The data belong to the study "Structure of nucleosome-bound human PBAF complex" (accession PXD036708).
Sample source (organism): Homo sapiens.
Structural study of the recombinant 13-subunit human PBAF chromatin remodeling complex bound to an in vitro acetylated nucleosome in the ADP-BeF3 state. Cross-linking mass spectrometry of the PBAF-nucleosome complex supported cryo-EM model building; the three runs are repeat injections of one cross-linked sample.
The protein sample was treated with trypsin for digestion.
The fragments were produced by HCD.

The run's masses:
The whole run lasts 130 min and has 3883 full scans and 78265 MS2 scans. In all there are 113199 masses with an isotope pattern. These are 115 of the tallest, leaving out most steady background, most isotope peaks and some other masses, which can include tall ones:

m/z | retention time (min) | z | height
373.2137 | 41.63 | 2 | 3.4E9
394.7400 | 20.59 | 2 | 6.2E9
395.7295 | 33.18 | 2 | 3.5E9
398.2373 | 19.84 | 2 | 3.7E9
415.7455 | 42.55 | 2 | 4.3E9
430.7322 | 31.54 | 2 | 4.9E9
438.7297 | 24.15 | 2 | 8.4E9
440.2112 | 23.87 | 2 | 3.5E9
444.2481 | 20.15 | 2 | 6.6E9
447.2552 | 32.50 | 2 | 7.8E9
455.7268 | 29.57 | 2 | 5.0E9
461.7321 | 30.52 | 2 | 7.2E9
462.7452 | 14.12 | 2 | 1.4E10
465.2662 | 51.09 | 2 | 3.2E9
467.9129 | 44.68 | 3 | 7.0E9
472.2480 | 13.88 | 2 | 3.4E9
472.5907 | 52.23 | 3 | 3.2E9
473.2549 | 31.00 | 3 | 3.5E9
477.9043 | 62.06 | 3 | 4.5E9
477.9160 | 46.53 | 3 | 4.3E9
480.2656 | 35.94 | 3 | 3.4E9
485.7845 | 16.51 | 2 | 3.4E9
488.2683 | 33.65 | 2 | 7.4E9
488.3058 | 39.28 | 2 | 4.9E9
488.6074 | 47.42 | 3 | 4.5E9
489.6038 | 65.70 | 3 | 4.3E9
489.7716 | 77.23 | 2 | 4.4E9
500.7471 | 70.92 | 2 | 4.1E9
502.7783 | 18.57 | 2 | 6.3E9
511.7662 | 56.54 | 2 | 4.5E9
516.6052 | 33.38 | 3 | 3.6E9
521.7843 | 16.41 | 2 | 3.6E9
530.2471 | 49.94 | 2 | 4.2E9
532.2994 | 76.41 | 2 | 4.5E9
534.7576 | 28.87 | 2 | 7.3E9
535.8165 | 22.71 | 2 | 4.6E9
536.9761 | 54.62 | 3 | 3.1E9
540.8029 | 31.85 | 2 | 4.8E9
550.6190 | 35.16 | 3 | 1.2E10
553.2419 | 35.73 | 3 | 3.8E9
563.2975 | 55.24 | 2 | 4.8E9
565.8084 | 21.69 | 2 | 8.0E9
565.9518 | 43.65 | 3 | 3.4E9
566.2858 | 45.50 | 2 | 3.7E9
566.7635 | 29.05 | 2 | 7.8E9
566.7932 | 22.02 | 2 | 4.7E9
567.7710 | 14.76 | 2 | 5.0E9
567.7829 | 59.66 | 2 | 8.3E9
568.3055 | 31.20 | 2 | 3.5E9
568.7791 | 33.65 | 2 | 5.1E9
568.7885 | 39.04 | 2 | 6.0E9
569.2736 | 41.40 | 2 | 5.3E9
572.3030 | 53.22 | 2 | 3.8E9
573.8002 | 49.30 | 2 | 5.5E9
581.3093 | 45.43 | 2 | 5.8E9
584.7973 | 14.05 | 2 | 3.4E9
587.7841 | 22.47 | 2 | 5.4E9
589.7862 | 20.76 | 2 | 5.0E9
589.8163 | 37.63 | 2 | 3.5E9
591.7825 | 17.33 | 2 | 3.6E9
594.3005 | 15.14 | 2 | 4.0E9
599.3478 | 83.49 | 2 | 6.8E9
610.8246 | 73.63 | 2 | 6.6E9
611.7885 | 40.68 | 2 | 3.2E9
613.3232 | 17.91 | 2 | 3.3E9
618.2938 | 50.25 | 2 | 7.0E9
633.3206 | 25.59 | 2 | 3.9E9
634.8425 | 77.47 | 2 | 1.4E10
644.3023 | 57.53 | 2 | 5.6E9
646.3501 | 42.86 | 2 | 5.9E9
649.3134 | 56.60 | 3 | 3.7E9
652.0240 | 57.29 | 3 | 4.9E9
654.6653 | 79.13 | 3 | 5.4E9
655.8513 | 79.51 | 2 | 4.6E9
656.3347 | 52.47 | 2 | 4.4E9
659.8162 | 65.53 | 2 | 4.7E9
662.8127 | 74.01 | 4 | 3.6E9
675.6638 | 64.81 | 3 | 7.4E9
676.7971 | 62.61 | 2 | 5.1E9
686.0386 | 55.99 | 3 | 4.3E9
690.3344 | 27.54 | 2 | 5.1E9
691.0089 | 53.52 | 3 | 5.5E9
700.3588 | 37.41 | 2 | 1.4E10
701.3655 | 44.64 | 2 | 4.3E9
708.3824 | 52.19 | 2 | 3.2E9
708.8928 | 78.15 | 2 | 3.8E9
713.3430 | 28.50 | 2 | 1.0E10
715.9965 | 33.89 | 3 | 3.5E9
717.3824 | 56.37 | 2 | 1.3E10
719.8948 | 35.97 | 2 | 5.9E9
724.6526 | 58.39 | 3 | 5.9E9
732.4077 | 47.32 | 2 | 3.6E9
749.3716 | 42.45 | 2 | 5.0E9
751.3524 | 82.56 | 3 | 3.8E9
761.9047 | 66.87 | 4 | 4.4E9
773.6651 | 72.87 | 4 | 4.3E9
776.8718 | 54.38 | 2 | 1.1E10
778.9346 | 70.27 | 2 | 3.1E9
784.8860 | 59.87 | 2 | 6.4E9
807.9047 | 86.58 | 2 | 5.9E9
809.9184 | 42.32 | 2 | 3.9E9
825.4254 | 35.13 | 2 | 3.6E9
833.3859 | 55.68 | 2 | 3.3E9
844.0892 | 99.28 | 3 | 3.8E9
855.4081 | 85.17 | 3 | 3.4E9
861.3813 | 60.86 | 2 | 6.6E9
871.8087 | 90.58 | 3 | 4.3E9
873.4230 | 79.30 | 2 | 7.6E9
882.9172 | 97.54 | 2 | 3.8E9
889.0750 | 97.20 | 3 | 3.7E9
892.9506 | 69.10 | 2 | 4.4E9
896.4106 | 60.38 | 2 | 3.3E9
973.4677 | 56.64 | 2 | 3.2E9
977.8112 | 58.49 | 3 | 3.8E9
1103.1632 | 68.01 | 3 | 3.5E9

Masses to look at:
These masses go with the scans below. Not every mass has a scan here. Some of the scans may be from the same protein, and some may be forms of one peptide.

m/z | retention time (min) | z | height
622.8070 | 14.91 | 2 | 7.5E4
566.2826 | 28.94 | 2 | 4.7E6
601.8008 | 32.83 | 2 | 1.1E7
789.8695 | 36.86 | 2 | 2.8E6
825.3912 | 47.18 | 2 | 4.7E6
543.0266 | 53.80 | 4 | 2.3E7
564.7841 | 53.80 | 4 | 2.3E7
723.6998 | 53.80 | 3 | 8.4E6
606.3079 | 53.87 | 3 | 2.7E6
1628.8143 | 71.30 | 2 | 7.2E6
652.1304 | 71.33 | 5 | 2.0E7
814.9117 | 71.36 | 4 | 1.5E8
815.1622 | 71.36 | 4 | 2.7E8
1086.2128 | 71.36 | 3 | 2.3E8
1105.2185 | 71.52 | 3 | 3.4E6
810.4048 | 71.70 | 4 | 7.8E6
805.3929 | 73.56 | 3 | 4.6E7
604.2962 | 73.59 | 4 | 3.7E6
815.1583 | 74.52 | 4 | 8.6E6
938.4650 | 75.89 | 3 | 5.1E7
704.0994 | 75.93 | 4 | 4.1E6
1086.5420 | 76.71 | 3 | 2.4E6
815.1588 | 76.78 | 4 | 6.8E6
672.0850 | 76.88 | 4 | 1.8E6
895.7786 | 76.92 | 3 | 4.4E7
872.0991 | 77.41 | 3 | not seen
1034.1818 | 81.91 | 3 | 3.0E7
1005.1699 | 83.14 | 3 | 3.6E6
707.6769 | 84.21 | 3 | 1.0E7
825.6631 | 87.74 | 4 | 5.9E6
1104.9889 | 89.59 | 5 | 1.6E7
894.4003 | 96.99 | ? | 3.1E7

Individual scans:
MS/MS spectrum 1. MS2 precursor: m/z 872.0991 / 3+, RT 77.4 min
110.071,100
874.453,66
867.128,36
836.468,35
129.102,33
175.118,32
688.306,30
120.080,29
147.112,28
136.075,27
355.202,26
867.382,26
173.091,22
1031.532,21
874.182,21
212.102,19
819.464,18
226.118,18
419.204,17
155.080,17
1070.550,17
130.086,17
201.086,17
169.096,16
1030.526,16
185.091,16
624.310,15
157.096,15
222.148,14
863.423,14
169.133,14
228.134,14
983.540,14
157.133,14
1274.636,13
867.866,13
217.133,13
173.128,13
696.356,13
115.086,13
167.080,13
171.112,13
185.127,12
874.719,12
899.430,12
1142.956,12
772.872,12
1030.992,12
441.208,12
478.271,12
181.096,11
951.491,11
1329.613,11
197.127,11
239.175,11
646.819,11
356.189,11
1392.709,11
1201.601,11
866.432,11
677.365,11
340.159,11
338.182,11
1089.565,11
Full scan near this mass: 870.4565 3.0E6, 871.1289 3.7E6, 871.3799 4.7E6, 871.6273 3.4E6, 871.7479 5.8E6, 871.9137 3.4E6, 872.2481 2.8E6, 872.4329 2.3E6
Peak labels: {"imm(H)": 110.071, "imm(F)": 120.080, "a2": 171.112, "b2-H2O": 181.096, "y4++": 228.134, "y3-H2O": 338.182, "y3": 356.189, "y8": 836.468, "parent-NH3+++": 866.432, "b9": 899.430, "y9": 983.540, "y10": 1070.550, "y11": 1201.601}
Candidate: TPVANQSSNLTATQMSFPVQGVHTV (0.90)

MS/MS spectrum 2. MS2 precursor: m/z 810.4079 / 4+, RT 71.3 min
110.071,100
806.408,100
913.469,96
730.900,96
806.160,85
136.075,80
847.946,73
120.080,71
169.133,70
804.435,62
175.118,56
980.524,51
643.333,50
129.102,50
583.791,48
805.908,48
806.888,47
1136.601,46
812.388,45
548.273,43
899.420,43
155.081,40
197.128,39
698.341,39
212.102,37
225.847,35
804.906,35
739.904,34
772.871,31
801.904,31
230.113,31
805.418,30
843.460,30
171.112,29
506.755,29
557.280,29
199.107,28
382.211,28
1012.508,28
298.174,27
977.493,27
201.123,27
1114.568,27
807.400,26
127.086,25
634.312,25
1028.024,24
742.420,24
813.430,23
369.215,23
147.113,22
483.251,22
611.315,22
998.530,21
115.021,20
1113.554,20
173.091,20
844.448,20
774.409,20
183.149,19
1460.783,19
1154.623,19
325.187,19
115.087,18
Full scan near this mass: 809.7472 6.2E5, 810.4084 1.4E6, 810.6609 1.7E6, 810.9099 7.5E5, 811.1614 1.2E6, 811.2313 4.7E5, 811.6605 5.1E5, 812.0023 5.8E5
Peak labels: nothing assigned
Candidate: unassigned

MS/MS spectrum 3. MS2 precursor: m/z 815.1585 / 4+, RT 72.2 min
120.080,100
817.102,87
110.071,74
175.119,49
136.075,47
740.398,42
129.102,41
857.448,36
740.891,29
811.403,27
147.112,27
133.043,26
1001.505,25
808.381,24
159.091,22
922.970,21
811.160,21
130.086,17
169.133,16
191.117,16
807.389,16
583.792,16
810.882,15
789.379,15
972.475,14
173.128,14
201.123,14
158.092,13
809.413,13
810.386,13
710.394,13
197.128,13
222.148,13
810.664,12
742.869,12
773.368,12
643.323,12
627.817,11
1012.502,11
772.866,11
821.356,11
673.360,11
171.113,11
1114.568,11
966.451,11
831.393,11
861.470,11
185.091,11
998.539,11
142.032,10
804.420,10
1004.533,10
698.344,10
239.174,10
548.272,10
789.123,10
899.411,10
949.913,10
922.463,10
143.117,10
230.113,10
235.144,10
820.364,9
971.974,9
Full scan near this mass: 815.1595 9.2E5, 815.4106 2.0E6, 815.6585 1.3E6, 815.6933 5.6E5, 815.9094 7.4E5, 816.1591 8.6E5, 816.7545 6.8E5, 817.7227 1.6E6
Peak labels: {"imm(H)": 110.071, "imm(F)": 120.080, "y1-NH3": 158.092, "a2": 171.113, "y1": 175.119, "b7": 698.344, "y14++": 740.398, "parent-H2O++++": 810.664, "y16++": 857.448, "y8": 861.470, "b9": 899.411, "y17++": 922.970, "y9": 998.539, "b10": 1012.502, "y21-H2O++": 1114.568}
Candidate: TPVANQSSNLTATQMSFPVQ(+0.98)GVHTVAQTVSR (0.80)

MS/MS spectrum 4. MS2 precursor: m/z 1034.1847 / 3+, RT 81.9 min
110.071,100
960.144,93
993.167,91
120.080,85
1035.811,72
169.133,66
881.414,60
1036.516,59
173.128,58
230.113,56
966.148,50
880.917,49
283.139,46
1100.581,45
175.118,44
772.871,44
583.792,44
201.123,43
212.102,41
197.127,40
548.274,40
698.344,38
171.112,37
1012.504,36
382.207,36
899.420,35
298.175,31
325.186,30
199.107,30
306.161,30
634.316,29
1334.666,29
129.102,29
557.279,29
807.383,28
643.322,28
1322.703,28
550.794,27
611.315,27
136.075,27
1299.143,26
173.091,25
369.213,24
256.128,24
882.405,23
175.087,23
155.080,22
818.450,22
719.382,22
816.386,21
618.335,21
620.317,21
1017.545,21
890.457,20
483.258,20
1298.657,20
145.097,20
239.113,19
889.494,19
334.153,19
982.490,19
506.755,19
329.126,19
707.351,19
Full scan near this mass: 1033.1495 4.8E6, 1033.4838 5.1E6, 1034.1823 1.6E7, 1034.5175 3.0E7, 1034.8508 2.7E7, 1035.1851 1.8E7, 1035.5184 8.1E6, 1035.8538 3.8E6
Peak labels: {"imm(H)": 110.071, "imm(F)": 120.080, "a2": 171.112, "b2": 199.107, "b3": 298.175, "y3": 306.161, "internal-PVQ": 325.186, "b4": 369.213, "internal-PVAN": 382.207, "b5": 483.258, "b6": 611.315, "internal-PVQGVH": 618.335, "b7": 698.344, "b9-H2O": 881.414, "b9": 899.420, "b10": 1012.504, "y20-NH3++": 1036.516, "y13": 1322.703}
Candidate: TPVANQSSNLTATQMSFPVQGVHTVAQTVS (0.90)

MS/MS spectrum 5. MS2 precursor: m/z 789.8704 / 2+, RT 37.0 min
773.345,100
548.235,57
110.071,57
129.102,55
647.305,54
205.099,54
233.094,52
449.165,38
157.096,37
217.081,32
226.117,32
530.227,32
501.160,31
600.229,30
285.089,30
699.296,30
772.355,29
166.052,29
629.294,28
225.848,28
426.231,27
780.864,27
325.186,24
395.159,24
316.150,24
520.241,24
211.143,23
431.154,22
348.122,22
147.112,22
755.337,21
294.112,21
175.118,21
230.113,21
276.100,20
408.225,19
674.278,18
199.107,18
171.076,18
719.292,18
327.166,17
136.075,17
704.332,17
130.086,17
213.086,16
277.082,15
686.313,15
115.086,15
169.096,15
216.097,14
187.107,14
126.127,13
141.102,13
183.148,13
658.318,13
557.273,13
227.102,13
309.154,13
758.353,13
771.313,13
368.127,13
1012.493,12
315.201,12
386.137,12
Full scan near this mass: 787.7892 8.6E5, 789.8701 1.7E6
Peak labels: {"y1": 166.052, "b2": 199.107, "y2-CH4SO": 230.113, "y2-H2O": 276.100, "y2-NH3": 277.082, "y2": 294.112, "y3": 395.159, "y4-NH3": 449.165, "parent-H2O++": 780.864, "b10": 1012.493}
Candidate: TPVANQSSNLTATQM(+15.99) (0.60)

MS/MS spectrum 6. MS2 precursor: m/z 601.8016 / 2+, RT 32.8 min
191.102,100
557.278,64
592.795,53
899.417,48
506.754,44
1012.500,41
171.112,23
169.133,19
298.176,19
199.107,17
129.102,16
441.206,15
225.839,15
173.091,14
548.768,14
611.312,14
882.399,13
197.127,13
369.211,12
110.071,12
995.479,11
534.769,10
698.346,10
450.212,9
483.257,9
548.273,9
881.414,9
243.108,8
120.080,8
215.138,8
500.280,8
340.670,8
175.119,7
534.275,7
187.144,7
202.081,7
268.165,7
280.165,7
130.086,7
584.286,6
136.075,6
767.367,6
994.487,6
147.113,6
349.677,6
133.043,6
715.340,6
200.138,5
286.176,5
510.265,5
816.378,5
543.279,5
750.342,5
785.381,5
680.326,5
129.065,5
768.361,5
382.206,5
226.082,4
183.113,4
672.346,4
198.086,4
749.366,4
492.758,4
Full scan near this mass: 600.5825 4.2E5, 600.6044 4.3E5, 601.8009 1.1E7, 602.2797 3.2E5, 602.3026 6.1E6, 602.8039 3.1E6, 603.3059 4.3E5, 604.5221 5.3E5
Relative to scan 4, this peptide measures about 1897.94 Da lighter. Recurring here: scan 4's b2, b3, b4, b5, b6, b7, b9 and b10.
Peak labels: {"internal-PV-CO": 169.133, "a2": 171.112, "y2-H2O": 173.091, "internal-LT-CO": 187.144, "y2": 191.102, "internal-PV": 197.127, "b2": 199.107, "internal-SN": 202.081, "internal-LT": 215.138, "internal-NQ": 243.108, "internal-PVA": 268.165, "b3-H2O": 280.165, "y3-H2O": 286.176, "b3": 298.176, "b4": 369.211, "internal-PVAN": 382.206, "b5": 483.257, "internal-PVANQ": 510.265, "parent-H2O++": 592.795, "b6": 611.312, "b7-H2O": 680.326, "b7": 698.346, "b8-H2O": 767.367, "b8": 785.381, "y8-H2O": 816.378, "b9-H2O": 881.414, "b9-NH3": 882.399, "b9": 899.417, "b10-H2O": 994.487, "b10-NH3": 995.479, "b10": 1012.500}
Candidate: TPVANQSSNLTA (0.98)

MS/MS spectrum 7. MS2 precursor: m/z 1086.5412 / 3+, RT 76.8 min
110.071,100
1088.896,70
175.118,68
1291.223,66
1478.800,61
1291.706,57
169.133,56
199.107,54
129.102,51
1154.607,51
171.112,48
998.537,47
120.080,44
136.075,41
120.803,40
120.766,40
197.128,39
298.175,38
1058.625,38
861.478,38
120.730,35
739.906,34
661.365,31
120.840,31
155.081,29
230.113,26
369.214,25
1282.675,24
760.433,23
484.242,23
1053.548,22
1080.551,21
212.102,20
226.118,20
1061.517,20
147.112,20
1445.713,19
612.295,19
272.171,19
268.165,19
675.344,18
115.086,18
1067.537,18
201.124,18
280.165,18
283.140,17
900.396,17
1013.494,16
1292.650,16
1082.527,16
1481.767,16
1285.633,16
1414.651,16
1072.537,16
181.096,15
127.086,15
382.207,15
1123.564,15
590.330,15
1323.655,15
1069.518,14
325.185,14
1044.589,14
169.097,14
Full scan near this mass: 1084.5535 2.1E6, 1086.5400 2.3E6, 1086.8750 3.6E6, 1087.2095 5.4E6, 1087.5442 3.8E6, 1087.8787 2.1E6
Relative to scan 4, this peptide measures about 157.07 Da heavier. The peaks in common include that scan's b2, b3 and b4.
Peak labels: {"imm(H)": 110.071, "imm(F)": 120.080, "internal-PV-CO": 169.133, "a2": 171.112, "y1": 175.118, "b2-H2O": 181.096, "internal-PV": 197.128, "b2": 199.107, "internal-TV": 201.124, "internal-TQ-H2O": 212.102, "internal-TQ": 230.113, "internal-PVA": 268.165, "b3-H2O": 280.165, "b3": 298.175, "internal-PVQ": 325.185, "b4": 369.214, "internal-PVQG": 382.207, "b5": 484.242, "y5": 590.330, "b6": 612.295, "y6": 661.365, "y14++": 739.906, "y7": 760.433, "y8": 861.478, "b9": 900.396, "y9": 998.537, "b10": 1013.494, "y20++": 1072.537, "parent-H2O+++": 1080.551, "y11": 1154.607, "y12": 1282.675, "y25++": 1323.655, "y14": 1478.800}
Candidate: TPVAN(+0.98)QSSNLTATQMSFPVQGVHTVAQTVSR (0.95)

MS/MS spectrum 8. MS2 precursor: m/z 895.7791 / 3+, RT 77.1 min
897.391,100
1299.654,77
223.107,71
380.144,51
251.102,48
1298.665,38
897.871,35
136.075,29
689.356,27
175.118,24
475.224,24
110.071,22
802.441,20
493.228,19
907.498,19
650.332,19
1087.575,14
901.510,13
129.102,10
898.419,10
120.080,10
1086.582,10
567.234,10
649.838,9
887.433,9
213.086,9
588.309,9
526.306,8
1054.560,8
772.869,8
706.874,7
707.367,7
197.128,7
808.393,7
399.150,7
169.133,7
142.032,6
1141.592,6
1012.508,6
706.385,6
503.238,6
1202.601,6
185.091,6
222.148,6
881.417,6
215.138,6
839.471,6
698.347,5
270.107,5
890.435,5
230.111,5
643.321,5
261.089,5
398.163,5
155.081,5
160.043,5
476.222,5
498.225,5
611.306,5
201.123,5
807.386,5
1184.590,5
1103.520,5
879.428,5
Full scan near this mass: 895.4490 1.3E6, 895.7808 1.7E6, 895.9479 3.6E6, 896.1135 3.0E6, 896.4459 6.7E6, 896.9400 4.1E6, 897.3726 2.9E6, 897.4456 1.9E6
Relative to scan 1, the neutral mass is about 71.04 Da heavier. Moved by the same mass: that scan's y8 to 907.498 (y9 here), y9 to 1054.560 (y10 here), y10 to 1141.592 (y11 here).
Peak labels: {"imm(H)": 110.071, "imm(F)": 120.080, "y5": 526.306, "b6": 611.306, "b7": 698.347, "b9-H2O": 881.417, "y9": 907.498, "b10": 1012.508, "y10": 1054.560, "y11": 1141.592, "b12": 1184.590, "b25++": 1298.665}
Candidate: TPVANQSSNLTATQMSFPVQGVHTVA (0.90)

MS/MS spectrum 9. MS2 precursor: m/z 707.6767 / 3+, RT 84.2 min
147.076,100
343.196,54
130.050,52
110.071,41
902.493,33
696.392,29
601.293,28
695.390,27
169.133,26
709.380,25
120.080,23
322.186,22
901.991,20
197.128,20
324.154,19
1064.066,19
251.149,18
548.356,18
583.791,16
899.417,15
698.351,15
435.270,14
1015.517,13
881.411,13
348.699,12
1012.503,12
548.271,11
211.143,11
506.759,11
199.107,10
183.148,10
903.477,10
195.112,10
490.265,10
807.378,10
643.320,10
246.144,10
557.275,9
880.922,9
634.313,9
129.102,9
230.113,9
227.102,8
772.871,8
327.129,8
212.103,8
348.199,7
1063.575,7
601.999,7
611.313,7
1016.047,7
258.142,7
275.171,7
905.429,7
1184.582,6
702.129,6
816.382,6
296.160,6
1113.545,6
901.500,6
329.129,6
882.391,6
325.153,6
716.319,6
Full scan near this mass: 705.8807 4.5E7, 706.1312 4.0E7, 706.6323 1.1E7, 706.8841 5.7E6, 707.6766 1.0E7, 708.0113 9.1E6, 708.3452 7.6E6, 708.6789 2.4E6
Relative to scan 1, this peptide measures about 493.27 Da lighter. Shared peaks include scan 1's b9. Moved by the same mass: scan 1's y8 to 343.196 (y3 here), y9 to 490.265 (y4 here).
Peak labels: {"imm(F)": 120.080, "y1-NH3": 130.050, "y1": 147.076, "b2": 199.107, "y2": 246.144, "y3": 343.196, "y4": 490.265, "b6": 611.313, "b7": 698.351, "b9-H2O": 881.411, "b9-NH3": 882.391, "b9": 899.417, "b10": 1012.503, "b11": 1113.545, "b12": 1184.582}
Candidate: TPVANQSSNLTATQMSFPVQ (0.99)

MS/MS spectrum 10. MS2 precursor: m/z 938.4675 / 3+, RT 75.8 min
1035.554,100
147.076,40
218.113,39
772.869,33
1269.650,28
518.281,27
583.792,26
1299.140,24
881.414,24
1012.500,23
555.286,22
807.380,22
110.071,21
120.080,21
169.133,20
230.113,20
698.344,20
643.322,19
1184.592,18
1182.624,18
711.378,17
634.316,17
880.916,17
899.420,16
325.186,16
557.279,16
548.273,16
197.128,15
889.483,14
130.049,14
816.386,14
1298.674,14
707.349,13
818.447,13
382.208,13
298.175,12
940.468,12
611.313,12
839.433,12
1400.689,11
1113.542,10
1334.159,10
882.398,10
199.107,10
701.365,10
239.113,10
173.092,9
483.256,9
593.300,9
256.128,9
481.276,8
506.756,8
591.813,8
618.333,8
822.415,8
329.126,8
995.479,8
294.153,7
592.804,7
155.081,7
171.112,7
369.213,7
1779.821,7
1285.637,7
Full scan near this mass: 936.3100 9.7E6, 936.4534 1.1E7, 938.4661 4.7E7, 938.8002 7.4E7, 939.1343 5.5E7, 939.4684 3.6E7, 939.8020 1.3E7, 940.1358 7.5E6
Relative to scan 8, this peptide measures about 128.07 Da heavier. The peaks in common include scan 8's b6, b7, b10 and b12. Shifted by that mass: scan 8's y9 to 1035.554 (y10 here), y10 to 1182.624 (y11 here), y11 to 1269.650 (y12 here).
Peak labels: {"imm(H)": 110.071, "imm(F)": 120.080, "y1-NH3": 130.049, "y1": 147.076, "internal-TA-H2O": 155.081, "internal-PV-CO": 169.133, "a2": 171.112, "internal-TA": 173.092, "internal-PV": 197.128, "b2": 199.107, "y2": 218.113, "internal-TQ": 230.113, "internal-HT": 239.113, "internal-GVH": 294.153, "b3": 298.175, "internal-PVQ": 325.186, "b4": 369.213, "internal-PVAN": 382.208, "internal-PVQGV": 481.276, "b5": 483.256, "y10++": 518.281, "y5": 555.286, "y11++": 591.813, "b6-H2O": 593.300, "b6": 611.313, "internal-PVQGVH": 618.333, "b7": 698.344, "y7": 711.378, "y8-NH3": 822.415, "y8": 839.433, "b9-H2O": 881.414, "b9-NH3": 882.398, "b9": 899.420, "b10-NH3": 995.479, "b10": 1012.500, "y10": 1035.554, "b11": 1113.542, "y11": 1182.624, "b12": 1184.592, "y12": 1269.650, "b13": 1285.637, "y25-H2O++": 1299.140, "b26++": 1334.159, "y13": 1400.689}
Candidate: TPVANQSSNLTATQMSFPVQGVHTVAQ (0.98)

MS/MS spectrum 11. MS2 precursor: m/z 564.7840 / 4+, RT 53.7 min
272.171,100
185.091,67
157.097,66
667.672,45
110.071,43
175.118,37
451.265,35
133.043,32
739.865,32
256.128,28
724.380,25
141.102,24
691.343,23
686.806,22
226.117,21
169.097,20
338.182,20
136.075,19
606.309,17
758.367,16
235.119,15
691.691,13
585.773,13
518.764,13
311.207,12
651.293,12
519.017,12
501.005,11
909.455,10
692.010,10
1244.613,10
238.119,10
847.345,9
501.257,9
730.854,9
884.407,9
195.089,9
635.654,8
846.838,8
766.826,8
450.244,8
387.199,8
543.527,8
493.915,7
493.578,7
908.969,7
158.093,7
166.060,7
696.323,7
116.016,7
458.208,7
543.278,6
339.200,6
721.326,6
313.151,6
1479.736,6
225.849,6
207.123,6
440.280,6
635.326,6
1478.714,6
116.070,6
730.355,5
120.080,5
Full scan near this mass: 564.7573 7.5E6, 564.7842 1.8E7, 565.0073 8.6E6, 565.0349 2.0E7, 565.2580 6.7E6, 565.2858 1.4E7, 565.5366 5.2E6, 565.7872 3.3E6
Peak labels: {"imm(H)": 110.071, "imm(F)": 120.080, "internal-PA-CO": 141.102, "a2": 157.097, "y1-NH3": 158.093, "internal-PA": 169.097, "y1": 175.118, "b2": 185.091, "internal-HG": 195.089, "internal-PH-CO": 207.123, "internal-PAG": 226.117, "internal-PH": 235.119, "b3-H2O": 238.119, "b3": 256.128, "internal-SPAG": 313.151, "internal-PAGI": 339.200, "y3": 450.244, "y13+++": 493.578, "y13+++ 13C": 493.915, "y19++++": 501.005, "y19++++ 13C": 501.257, "y20++++": 518.764, "y20++++ 13C": 519.017, "y17+++": 606.309, "y18+++": 635.326, "y19+++": 667.672, "y12++": 691.343, "y13-H2O++": 730.854, "y13++": 739.865, "y6": 758.367, "y17++": 908.969, "y11": 1244.613, "y13": 1478.714}
Candidate: SPAPSPAGIPHGSQTIGNHFQR (0.90)

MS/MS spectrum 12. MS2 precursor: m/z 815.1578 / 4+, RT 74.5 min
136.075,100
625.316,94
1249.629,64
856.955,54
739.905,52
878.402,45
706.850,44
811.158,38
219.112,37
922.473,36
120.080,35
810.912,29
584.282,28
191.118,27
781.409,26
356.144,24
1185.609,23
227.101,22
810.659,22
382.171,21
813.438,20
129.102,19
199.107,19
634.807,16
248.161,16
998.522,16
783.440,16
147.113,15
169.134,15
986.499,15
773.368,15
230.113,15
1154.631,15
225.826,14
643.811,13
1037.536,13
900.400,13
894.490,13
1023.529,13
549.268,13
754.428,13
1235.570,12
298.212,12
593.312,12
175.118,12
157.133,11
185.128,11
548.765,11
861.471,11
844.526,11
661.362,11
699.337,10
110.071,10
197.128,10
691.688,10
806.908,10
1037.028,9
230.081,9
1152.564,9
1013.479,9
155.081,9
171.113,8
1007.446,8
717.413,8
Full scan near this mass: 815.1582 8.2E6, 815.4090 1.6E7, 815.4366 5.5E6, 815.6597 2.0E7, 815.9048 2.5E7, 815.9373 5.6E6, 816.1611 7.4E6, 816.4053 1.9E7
Peak labels: {"imm(H)": 110.071, "imm(F)": 120.080, "a2": 171.113, "y1": 175.118, "b2": 199.107, "y6": 661.362, "y19+++": 691.688, "b7": 699.337, "y14++": 739.905, "parent-H2O++++": 810.659, "parent-NH3++++": 810.912, "parent-NH3++++ 13C": 811.158, "y15++": 813.438, "y16++": 856.955, "y8": 861.471, "b9": 900.400, "y17++": 922.473, "y18++": 986.499, "y9": 998.522, "b10": 1013.479, "y19++": 1037.028, "y19++ 13C": 1037.536, "y11": 1154.631}
Candidate: TPVAN(+0.98)QSSNLTATQMSFPVQGVHTVAQTVSR (0.50) / TPVANQSSN(+0.98)LTATQMSFPVQGVHTVAQTVSR (0.35) / TPVANQ(+0.98)SSNLTATQMSFPVQGVHTVAQTVSR (0.10)

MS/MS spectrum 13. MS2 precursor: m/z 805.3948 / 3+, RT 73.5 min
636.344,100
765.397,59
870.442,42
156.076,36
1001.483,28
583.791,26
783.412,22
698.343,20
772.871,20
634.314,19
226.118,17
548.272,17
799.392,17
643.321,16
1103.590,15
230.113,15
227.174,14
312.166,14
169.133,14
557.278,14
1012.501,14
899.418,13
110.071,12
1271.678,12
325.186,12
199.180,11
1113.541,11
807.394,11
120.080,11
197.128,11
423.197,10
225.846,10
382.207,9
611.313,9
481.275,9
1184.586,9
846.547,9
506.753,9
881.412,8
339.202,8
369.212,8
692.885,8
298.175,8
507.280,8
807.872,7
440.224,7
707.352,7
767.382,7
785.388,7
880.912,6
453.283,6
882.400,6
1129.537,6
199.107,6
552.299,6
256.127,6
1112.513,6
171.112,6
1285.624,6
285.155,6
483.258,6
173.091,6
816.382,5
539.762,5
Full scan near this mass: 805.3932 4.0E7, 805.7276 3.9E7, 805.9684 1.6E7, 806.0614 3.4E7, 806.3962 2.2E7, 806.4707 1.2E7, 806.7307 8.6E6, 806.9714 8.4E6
Relative to scan 1, the neutral mass is about 200.11 Da lighter. Recurring here: that scan's b9. Moved by the same mass: scan 1's y3 to 156.076 (y1 here), y8 to 636.344 (y6 here), y9 to 783.412 (y7 here), y10 to 870.442 (y8 here), y11 to 1001.483 (y9 here).
Peak labels: {"imm(H)": 110.071, "imm(F)": 120.080, "y1": 156.076, "internal-PV-CO": 169.133, "a2": 171.112, "internal-TA": 173.091, "internal-PV": 197.128, "b2": 199.107, "internal-TQ": 230.113, "internal-VAN": 285.155, "b3": 298.175, "y3": 312.166, "internal-PVQ": 325.186, "b4": 369.212, "internal-PVAN": 382.207, "y4-NH3": 423.197, "y4": 440.224, "internal-PVQGV": 481.275, "b5": 483.258, "b6": 611.313, "y6": 636.344, "b7": 698.343, "y7": 783.412, "parent-H2O+++": 799.392, "y8": 870.442, "b9-H2O": 881.412, "b9-NH3": 882.400, "b9": 899.418, "y9": 1001.483, "b10": 1012.501, "y10-NH3": 1112.513, "b11": 1113.541, "y10": 1129.537, "b12": 1184.586, "b13": 1285.624}
Candidate: TPVANQSSNLTATQMSFPVQGVH (0.98)

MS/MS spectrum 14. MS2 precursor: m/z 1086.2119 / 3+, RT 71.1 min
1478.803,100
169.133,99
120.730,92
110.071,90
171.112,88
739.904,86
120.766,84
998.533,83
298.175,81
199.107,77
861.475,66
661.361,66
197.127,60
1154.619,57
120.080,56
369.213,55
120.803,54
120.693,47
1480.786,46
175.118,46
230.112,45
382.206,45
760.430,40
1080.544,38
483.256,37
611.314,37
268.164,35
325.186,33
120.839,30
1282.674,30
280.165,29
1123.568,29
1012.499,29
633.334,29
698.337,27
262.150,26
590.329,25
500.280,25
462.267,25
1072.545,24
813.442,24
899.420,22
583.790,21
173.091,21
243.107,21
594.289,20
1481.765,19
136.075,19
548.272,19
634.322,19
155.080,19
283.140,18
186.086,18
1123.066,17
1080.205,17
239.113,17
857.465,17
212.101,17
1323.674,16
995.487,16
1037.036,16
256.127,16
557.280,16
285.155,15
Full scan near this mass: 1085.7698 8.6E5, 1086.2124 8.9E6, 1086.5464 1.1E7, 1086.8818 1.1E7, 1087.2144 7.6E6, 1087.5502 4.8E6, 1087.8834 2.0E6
Compared with scan 7, the neutral mass is about 0.99 Da lighter. The peaks in common include that scan's y8, y9, y11, y12, y14, y14++, y20++ and y25++. Moved by the same mass: scan 7's b5 to 483.256, b6 to 611.314, b9 to 899.420, b10 to 1012.499.
Peak labels: {"imm(H)": 110.071, "imm(F)": 120.080, "internal-TA-H2O": 155.080, "internal-PV-CO": 169.133, "a2": 171.112, "internal-TA": 173.091, "y1": 175.118, "internal-AN": 186.086, "internal-PV": 197.127, "b2": 199.107, "internal-TQ-H2O": 212.101, "internal-TQ": 230.112, "internal-HT": 239.113, "internal-NQ": 243.107, "y2": 262.150, "internal-PVA": 268.164, "b3-H2O": 280.165, "internal-VAN": 285.155, "b3": 298.175, "internal-PVQ": 325.186, "b4": 369.213, "internal-PVAN": 382.206, "y4": 462.267, "b5": 483.256, "y5": 590.329, "b6-NH3": 594.289, "b6": 611.314, "y12-NH3++": 633.334, "y6": 661.361, "b7": 698.337, "y14++": 739.904, "y7": 760.430, "y15++": 813.442, "y8": 861.475, "b9": 899.420, "b10-NH3": 995.487, "y9": 998.533, "b10": 1012.499, "y19++": 1037.036, "y20++": 1072.545, "parent-H2O+++": 1080.205, "parent-NH3+++": 1080.544, "y21++": 1123.066, "y21++ 13C": 1123.568, "y11": 1154.619, "y12": 1282.674, "y25++": 1323.674, "y14": 1478.803}
Candidate: TPVANQSSNLTATQMSFPVQGVHTVAQTVSR (0.99)

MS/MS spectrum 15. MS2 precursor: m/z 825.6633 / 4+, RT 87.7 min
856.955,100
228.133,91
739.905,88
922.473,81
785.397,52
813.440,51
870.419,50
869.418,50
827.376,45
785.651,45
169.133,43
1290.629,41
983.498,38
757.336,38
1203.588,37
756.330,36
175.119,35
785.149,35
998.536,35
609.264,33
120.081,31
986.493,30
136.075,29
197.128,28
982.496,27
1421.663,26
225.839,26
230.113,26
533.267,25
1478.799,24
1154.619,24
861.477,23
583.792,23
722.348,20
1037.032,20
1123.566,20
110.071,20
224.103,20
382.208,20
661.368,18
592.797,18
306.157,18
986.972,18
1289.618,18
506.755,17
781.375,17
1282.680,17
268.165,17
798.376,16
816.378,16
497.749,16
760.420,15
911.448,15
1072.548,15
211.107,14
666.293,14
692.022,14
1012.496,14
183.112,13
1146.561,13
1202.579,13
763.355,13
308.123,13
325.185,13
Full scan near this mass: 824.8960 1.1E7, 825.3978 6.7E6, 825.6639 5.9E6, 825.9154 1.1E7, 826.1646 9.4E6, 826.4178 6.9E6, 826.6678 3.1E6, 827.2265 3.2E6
Peak labels: {"imm(H)": 110.071, "imm(F)": 120.081, "y1": 175.119, "b2-H2O": 224.103, "internal-PVA": 268.165, "internal-PVQ": 325.185, "internal-PVAN": 382.208, "y6": 661.368, "y14++": 739.905, "y7": 760.420, "y15++": 813.440, "y16++": 856.955, "y8": 861.477, "y17++": 922.473, "y18++": 986.493, "y9": 998.536, "y19++": 1037.032, "y20++": 1072.548, "y11": 1154.619, "y12": 1282.680, "y14": 1478.799}
Candidate: (+43.01)-TPVANQSSNLTATQMSFPVQGVHTVAQTVSR (0.25)

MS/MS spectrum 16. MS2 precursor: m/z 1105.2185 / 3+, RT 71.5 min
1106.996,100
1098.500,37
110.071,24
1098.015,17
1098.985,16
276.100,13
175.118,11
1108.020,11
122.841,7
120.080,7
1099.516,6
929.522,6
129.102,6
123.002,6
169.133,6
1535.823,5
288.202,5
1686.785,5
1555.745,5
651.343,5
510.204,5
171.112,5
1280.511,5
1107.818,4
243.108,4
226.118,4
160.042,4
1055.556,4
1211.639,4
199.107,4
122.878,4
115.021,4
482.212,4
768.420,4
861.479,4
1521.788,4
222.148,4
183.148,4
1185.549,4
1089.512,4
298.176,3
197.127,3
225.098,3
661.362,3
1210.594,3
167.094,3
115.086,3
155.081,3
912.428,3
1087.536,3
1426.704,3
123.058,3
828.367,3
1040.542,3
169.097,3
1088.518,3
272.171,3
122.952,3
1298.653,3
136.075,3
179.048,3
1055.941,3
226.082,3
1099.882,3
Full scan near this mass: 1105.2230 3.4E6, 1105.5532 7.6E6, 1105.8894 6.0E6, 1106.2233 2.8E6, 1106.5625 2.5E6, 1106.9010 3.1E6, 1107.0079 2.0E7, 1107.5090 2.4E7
Peak labels: {"imm(H)": 110.071, "imm(F)": 120.080, "a2": 171.112, "y1": 175.118, "b2": 199.107, "b3": 298.176, "y6": 661.362, "y14++": 768.420, "y8": 861.479, "y9": 1055.556, "y11": 1211.639, "b27++": 1426.704, "y14": 1535.823}
Candidate: TPVANQSSNLTATQMSFPVQGVH(+57.02)TVAQTVSR (0.40)

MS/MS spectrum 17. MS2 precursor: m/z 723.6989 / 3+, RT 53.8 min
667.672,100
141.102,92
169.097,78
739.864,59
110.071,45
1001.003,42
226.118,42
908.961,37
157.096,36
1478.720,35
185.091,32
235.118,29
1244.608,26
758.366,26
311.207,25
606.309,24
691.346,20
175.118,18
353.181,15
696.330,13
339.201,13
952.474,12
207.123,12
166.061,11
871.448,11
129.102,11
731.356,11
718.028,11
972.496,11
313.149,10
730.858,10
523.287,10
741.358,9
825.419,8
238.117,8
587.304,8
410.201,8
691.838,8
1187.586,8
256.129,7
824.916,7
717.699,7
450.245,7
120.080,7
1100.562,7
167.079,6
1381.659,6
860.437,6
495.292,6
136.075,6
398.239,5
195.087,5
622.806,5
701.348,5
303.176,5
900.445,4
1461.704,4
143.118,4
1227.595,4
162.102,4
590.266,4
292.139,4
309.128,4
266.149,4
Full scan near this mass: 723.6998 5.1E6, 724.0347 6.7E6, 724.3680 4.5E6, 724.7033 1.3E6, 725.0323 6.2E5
Compared with scan 11, the neutral mass is about 87.03 Da lighter. The two peak together, so the shorter may have broken off the longer in the ion source. Shared peaks include scan 11's y1, y3, y6, y11, y13, y13++, y17++ and y19+++. Shifted by that mass: that scan's b3 to 169.097 (b2 here).
Peak labels: {"imm(H)": 110.071, "imm(F)": 120.080, "a2": 141.102, "internal-PS-CO": 157.096, "internal-PS-H2O": 167.079, "b2": 169.097, "y1": 175.118, "internal-PS": 185.091, "internal-HG": 195.087, "internal-PH-CO": 207.123, "internal-PAG": 226.118, "internal-PH": 235.118, "internal-APS-H2O": 238.117, "internal-APS": 256.129, "b3": 266.149, "internal-PHG": 292.139, "y2": 303.176, "internal-GNH": 309.128, "internal-SPAG": 313.149, "internal-PAGI": 339.201, "b4": 353.181, "internal-PSPAG": 410.201, "y3": 450.245, "internal-PSPAGI": 523.287, "y4": 587.304, "y11++": 622.806, "y19+++": 667.672, "y20+++": 691.346, "y5": 701.348, "parent-H2O+++": 717.699, "parent-NH3+++": 718.028, "y13-H2O++": 730.858, "y13-NH3++": 731.356, "y13++": 739.864, "y6": 758.366, "y15++": 824.916, "y15++ 13C": 825.419, "b18++": 860.437, "y7": 871.448, "y17-NH3++": 900.445, "y17++": 908.961, "y18++": 952.474, "y8": 972.496, "y19++": 1001.003, "y9": 1100.562, "y10": 1187.586, "y11": 1244.608, "y12": 1381.659, "y13-NH3": 1461.704, "y13": 1478.720}
Candidate: PAPSPAGIPHGSQTIGNHFQR (0.99)

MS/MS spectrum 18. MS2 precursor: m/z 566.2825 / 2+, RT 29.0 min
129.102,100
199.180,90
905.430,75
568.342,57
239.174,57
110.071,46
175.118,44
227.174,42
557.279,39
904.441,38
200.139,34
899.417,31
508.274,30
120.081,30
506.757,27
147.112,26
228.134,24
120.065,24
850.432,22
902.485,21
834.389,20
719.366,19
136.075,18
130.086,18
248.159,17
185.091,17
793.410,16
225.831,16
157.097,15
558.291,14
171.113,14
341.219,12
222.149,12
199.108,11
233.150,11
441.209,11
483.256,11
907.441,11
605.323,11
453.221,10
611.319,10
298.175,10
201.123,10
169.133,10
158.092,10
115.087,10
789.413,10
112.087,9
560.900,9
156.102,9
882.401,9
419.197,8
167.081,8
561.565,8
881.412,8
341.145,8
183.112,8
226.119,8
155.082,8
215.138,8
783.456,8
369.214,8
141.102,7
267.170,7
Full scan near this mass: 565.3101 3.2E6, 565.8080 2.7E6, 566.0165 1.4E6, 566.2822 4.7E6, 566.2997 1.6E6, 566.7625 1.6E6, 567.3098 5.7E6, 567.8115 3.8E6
Compared with scan 6, this peptide measures about 71.04 Da lighter. The peaks in common include that scan's b2, b3, b4, b5, b6 and b9. Moved by the same mass: that scan's y2 to 120.065 (y1 here).
Peak labels: {"y1": 120.065, "a2": 171.113, "b2": 199.108, "y2-H2O": 215.138, "y2": 233.150, "b3": 298.175, "a4": 341.219, "b4": 369.214, "b5": 483.256, "parent-H2O++": 557.279, "b6": 611.319, "y8": 834.389, "b9-H2O": 881.412, "b9-NH3": 882.401, "b9": 899.417}
Candidate: TPVANQSSNLT (0.90)

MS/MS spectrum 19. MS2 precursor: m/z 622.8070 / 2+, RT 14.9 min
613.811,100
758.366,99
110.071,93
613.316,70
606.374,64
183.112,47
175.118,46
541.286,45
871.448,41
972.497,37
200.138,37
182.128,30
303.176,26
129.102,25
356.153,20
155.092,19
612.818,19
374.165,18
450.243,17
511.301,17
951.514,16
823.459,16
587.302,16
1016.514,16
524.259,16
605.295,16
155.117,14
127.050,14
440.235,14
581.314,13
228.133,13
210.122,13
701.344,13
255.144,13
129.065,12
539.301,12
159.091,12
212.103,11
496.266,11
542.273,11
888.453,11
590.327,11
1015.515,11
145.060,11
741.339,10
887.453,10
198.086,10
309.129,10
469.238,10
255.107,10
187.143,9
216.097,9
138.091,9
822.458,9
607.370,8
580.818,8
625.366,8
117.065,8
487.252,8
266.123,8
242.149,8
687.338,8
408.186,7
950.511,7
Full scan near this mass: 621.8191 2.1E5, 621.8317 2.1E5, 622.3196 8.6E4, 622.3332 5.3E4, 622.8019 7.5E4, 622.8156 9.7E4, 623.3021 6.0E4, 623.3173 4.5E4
Against scan 17, this peptide measures about 924.48 Da lighter. Recurring here: scan 17's y1, y2, y3, y4, y5, y6, y7 and y8.
Peak labels: {"imm(H)": 110.071, "a2": 117.065, "b2-H2O": 127.050, "b2": 145.060, "y1": 175.118, "internal-SQ-H2O": 198.086, "internal-SQ": 216.097, "b3-H2O": 255.107, "y2": 303.176, "internal-GNH": 309.129, "b4-H2O": 356.153, "b4": 374.165, "y3": 450.243, "b5-H2O": 469.238, "b5": 487.252, "y9-NH3++": 542.273, "y4": 587.302, "y5": 701.344, "y6-NH3": 741.339, "y6": 758.366, "y7": 871.448, "y8": 972.497}
Candidate: GSQTIGNHFQR (0.99)

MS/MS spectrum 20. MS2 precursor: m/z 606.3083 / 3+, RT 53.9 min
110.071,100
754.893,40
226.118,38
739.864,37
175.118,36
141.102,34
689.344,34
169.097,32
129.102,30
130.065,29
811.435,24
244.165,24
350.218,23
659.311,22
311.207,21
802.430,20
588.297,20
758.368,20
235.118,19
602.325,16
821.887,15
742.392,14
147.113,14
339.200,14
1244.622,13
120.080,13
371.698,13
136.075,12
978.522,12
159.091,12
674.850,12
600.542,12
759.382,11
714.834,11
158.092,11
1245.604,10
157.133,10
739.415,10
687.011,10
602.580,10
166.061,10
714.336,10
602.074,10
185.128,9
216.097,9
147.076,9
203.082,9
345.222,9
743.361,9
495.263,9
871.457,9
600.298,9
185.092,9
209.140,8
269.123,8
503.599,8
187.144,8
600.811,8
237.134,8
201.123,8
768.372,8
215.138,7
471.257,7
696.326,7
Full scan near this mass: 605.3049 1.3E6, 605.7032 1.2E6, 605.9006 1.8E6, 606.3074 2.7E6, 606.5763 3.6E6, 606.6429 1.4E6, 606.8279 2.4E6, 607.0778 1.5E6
Compared with scan 17, the neutral mass is about 352.17 Da lighter. Shared peaks include scan 17's b2, y1, y6, y7 and y13++.
Peak labels: {"imm(H)": 110.071, "imm(F)": 120.080, "a2": 141.102, "y1-NH3": 158.092, "b2": 169.097, "y1": 175.118, "b3": 226.118, "a4": 311.207, "b4": 339.200, "y13++": 739.864, "y6": 758.368, "y7": 871.457}
Candidate: PAGIPHGSQTIGNHFQR (0.90)

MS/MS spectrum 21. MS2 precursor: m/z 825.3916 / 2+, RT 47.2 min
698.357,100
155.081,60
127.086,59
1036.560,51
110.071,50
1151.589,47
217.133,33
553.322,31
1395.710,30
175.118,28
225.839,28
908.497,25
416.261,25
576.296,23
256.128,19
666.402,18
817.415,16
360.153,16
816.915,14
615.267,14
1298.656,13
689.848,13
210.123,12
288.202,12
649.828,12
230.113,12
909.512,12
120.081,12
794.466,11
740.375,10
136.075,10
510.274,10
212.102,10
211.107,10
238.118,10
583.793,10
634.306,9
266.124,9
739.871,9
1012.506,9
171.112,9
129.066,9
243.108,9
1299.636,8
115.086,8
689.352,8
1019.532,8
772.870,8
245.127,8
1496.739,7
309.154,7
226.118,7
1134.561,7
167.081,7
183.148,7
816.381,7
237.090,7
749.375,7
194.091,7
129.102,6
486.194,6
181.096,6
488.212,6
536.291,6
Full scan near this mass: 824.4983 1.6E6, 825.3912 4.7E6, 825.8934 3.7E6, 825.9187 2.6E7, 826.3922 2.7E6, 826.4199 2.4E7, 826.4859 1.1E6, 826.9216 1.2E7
Peak labels: {"a2": 171.112, "b2-H2O": 181.096, "y2": 237.090, "b7": 698.357, "parent-H2O++": 816.381, "b10": 1012.506, "b14-H2O": 1395.710}
Candidate: TPVANQSSNLTATQMS (0.45)

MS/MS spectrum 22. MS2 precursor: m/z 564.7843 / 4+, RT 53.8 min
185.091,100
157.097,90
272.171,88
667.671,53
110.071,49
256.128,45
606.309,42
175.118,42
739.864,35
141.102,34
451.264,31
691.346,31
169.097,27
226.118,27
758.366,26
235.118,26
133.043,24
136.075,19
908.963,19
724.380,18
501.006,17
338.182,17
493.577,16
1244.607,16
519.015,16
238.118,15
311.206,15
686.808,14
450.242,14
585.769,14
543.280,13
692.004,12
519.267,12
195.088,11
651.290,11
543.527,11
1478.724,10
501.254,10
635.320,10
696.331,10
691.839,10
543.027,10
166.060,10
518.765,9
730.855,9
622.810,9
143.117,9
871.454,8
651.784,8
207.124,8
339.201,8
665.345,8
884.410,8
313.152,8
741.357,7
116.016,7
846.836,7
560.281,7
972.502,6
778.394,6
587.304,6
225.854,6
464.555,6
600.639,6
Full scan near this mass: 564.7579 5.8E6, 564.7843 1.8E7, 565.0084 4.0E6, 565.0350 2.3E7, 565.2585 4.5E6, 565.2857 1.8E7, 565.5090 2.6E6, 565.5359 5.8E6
The same precursor as scan 11 and at about the same time. The peaks in common include that scan's y13++, y13+++, y17++, y17+++, y18+++, y19+++, y19++++ and y20++++.
Peak labels: {"imm(H)": 110.071, "internal-PA-CO": 141.102, "a2": 157.097, "internal-PA": 169.097, "y1": 175.118, "b2": 185.091, "internal-HG": 195.088, "internal-PH-CO": 207.124, "internal-PAG": 226.118, "internal-PH": 235.118, "b3-H2O": 238.118, "b3": 256.128, "internal-SPAG": 313.152, "internal-PAGI": 339.201, "y3": 450.242, "y13+++": 493.577, "y19++++": 501.006, "y19++++ 13C": 501.254, "y20++++": 518.765, "y20++++ 13C": 519.015, "y20++++ 13C2": 519.267, "y21++++": 543.027, "y21++++ 13C": 543.280, "y21++++ 13C2": 543.527, "parent-H2O++++": 560.281, "y4": 587.304, "y17+++": 606.309, "y11++": 622.810, "y18+++": 635.320, "y19+++": 667.671, "y13-H2O++": 730.855, "y13++": 739.864, "y6": 758.366, "y7": 871.454, "y17++": 908.963, "y8": 972.502, "y11": 1244.607, "y13": 1478.724}
Candidate: SPAPSPAGIPHGSQTIGNHFQR (0.99)

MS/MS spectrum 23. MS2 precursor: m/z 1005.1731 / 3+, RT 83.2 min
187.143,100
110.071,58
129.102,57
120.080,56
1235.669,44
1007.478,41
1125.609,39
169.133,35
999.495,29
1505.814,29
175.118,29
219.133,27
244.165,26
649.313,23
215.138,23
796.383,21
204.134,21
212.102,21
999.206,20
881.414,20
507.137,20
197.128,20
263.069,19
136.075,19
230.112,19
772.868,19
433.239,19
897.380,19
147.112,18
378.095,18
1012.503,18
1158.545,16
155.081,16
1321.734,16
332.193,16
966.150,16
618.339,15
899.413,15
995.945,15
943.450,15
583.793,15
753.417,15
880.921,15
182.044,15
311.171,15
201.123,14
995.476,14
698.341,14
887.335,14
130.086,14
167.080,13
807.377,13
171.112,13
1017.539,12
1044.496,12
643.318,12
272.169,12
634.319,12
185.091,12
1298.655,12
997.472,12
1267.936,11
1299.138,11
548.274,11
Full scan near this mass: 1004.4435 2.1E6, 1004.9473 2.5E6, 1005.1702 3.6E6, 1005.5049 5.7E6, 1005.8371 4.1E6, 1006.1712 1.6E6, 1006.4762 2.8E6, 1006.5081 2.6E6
Compared with scan 4, this peptide measures about 87.03 Da lighter. Shared peaks include that scan's b7, b9 and b10. Shifted by that mass: that scan's y3 to 219.133 (y2 here), y13 to 1235.669 (y12 here).
Peak labels: {"imm(H)": 110.071, "imm(F)": 120.080, "a2": 171.112, "y2-H2O": 201.123, "y2": 219.133, "y6": 618.339, "b7": 698.341, "b9-H2O": 881.414, "b9": 899.413, "b10-NH3": 995.476, "parent-NH3+++": 999.495, "b10": 1012.503, "y12": 1235.669, "b25++": 1298.655}
Candidate: TPVANQSSNLTATQMSFPVQGVHTVAQTV (0.90)

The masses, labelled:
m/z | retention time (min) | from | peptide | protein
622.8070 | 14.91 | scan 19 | GSQTIGNHFQR | ARID2
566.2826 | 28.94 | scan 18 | TPVANQSSNLT | ARID2
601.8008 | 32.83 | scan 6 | TPVANQSSNLTA | ARID2
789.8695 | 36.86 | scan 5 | TPVANQSSNLTATQM(+15.99) (uncertain) | ARID2, if the peptide is right
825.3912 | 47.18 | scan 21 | TPVANQSSNLTATQMS (only a guess) | ARID2, if the peptide is right
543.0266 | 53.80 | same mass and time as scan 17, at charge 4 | PAPSPAGIPHGSQTIGNHFQR | ARID2
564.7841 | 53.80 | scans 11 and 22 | SPAPSPAGIPHGSQTIGNHFQR | ARID2
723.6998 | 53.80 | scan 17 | PAPSPAGIPHGSQTIGNHFQR | ARID2
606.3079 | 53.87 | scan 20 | PAGIPHGSQTIGNHFQR | ARID2
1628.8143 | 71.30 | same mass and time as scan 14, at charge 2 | TPVANQSSNLTATQMSFPVQGVHTVAQTVSR | ARID2
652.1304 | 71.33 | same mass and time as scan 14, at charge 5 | TPVANQSSNLTATQMSFPVQGVHTVAQTVSR | ARID2
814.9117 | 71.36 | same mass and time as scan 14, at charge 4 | TPVANQSSNLTATQMSFPVQGVHTVAQTVSR | ARID2
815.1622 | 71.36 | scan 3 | TPVANQSSNLTATQMSFPVQ(+0.98)GVHTVAQTVSR (uncertain) | ARID2, if the peptide is right
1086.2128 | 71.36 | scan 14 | TPVANQSSNLTATQMSFPVQGVHTVAQTVSR | ARID2
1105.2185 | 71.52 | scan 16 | TPVANQSSNLTATQMSFPVQGVH(+57.02)TVAQTVSR (only a guess) | ARID2, if the peptide is right
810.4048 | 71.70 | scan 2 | unknown | -
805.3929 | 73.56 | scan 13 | TPVANQSSNLTATQMSFPVQGVH | ARID2
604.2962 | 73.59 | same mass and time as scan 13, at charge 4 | TPVANQSSNLTATQMSFPVQGVH | ARID2
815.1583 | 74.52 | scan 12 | TPVAN(+0.98)QSSNLTATQMSFPVQGVHTVAQTVSR (site uncertain) | ARID2
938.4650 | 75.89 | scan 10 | TPVANQSSNLTATQMSFPVQGVHTVAQ | ARID2
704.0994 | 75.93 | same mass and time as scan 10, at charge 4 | TPVANQSSNLTATQMSFPVQGVHTVAQ | ARID2
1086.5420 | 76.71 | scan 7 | TPVAN(+0.98)QSSNLTATQMSFPVQGVHTVAQTVSR | ARID2
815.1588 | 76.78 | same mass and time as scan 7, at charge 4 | TPVAN(+0.98)QSSNLTATQMSFPVQGVHTVAQTVSR | ARID2
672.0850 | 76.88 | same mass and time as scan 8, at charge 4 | TPVANQSSNLTATQMSFPVQGVHTVA | ARID2
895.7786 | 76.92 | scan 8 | TPVANQSSNLTATQMSFPVQGVHTVA | ARID2
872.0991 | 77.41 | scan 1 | TPVANQSSNLTATQMSFPVQGVHTV | ARID2
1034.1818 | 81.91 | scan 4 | TPVANQSSNLTATQMSFPVQGVHTVAQTVS | ARID2
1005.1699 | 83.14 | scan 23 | TPVANQSSNLTATQMSFPVQGVHTVAQTV | ARID2
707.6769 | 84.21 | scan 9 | TPVANQSSNLTATQMSFPVQ | ARID2
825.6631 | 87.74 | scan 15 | (+43.01)-TPVANQSSNLTATQMSFPVQGVHTVAQTVSR (only a guess) | ARID2, if the peptide is right
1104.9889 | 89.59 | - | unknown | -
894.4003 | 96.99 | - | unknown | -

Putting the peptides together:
- Scans 1, 4, 6, 7, 8, 9, 10, 11, 12, 13, 14, 17, 18, 19, 20, 22 and 23: 14 peptides of AT-rich interactive domain-containing protein 2 (ARID2, Q68CP9). These scans cover residues 631-683 of its 1835 residues. Scans 3, 5, 15, 16 and 21 may belong here too.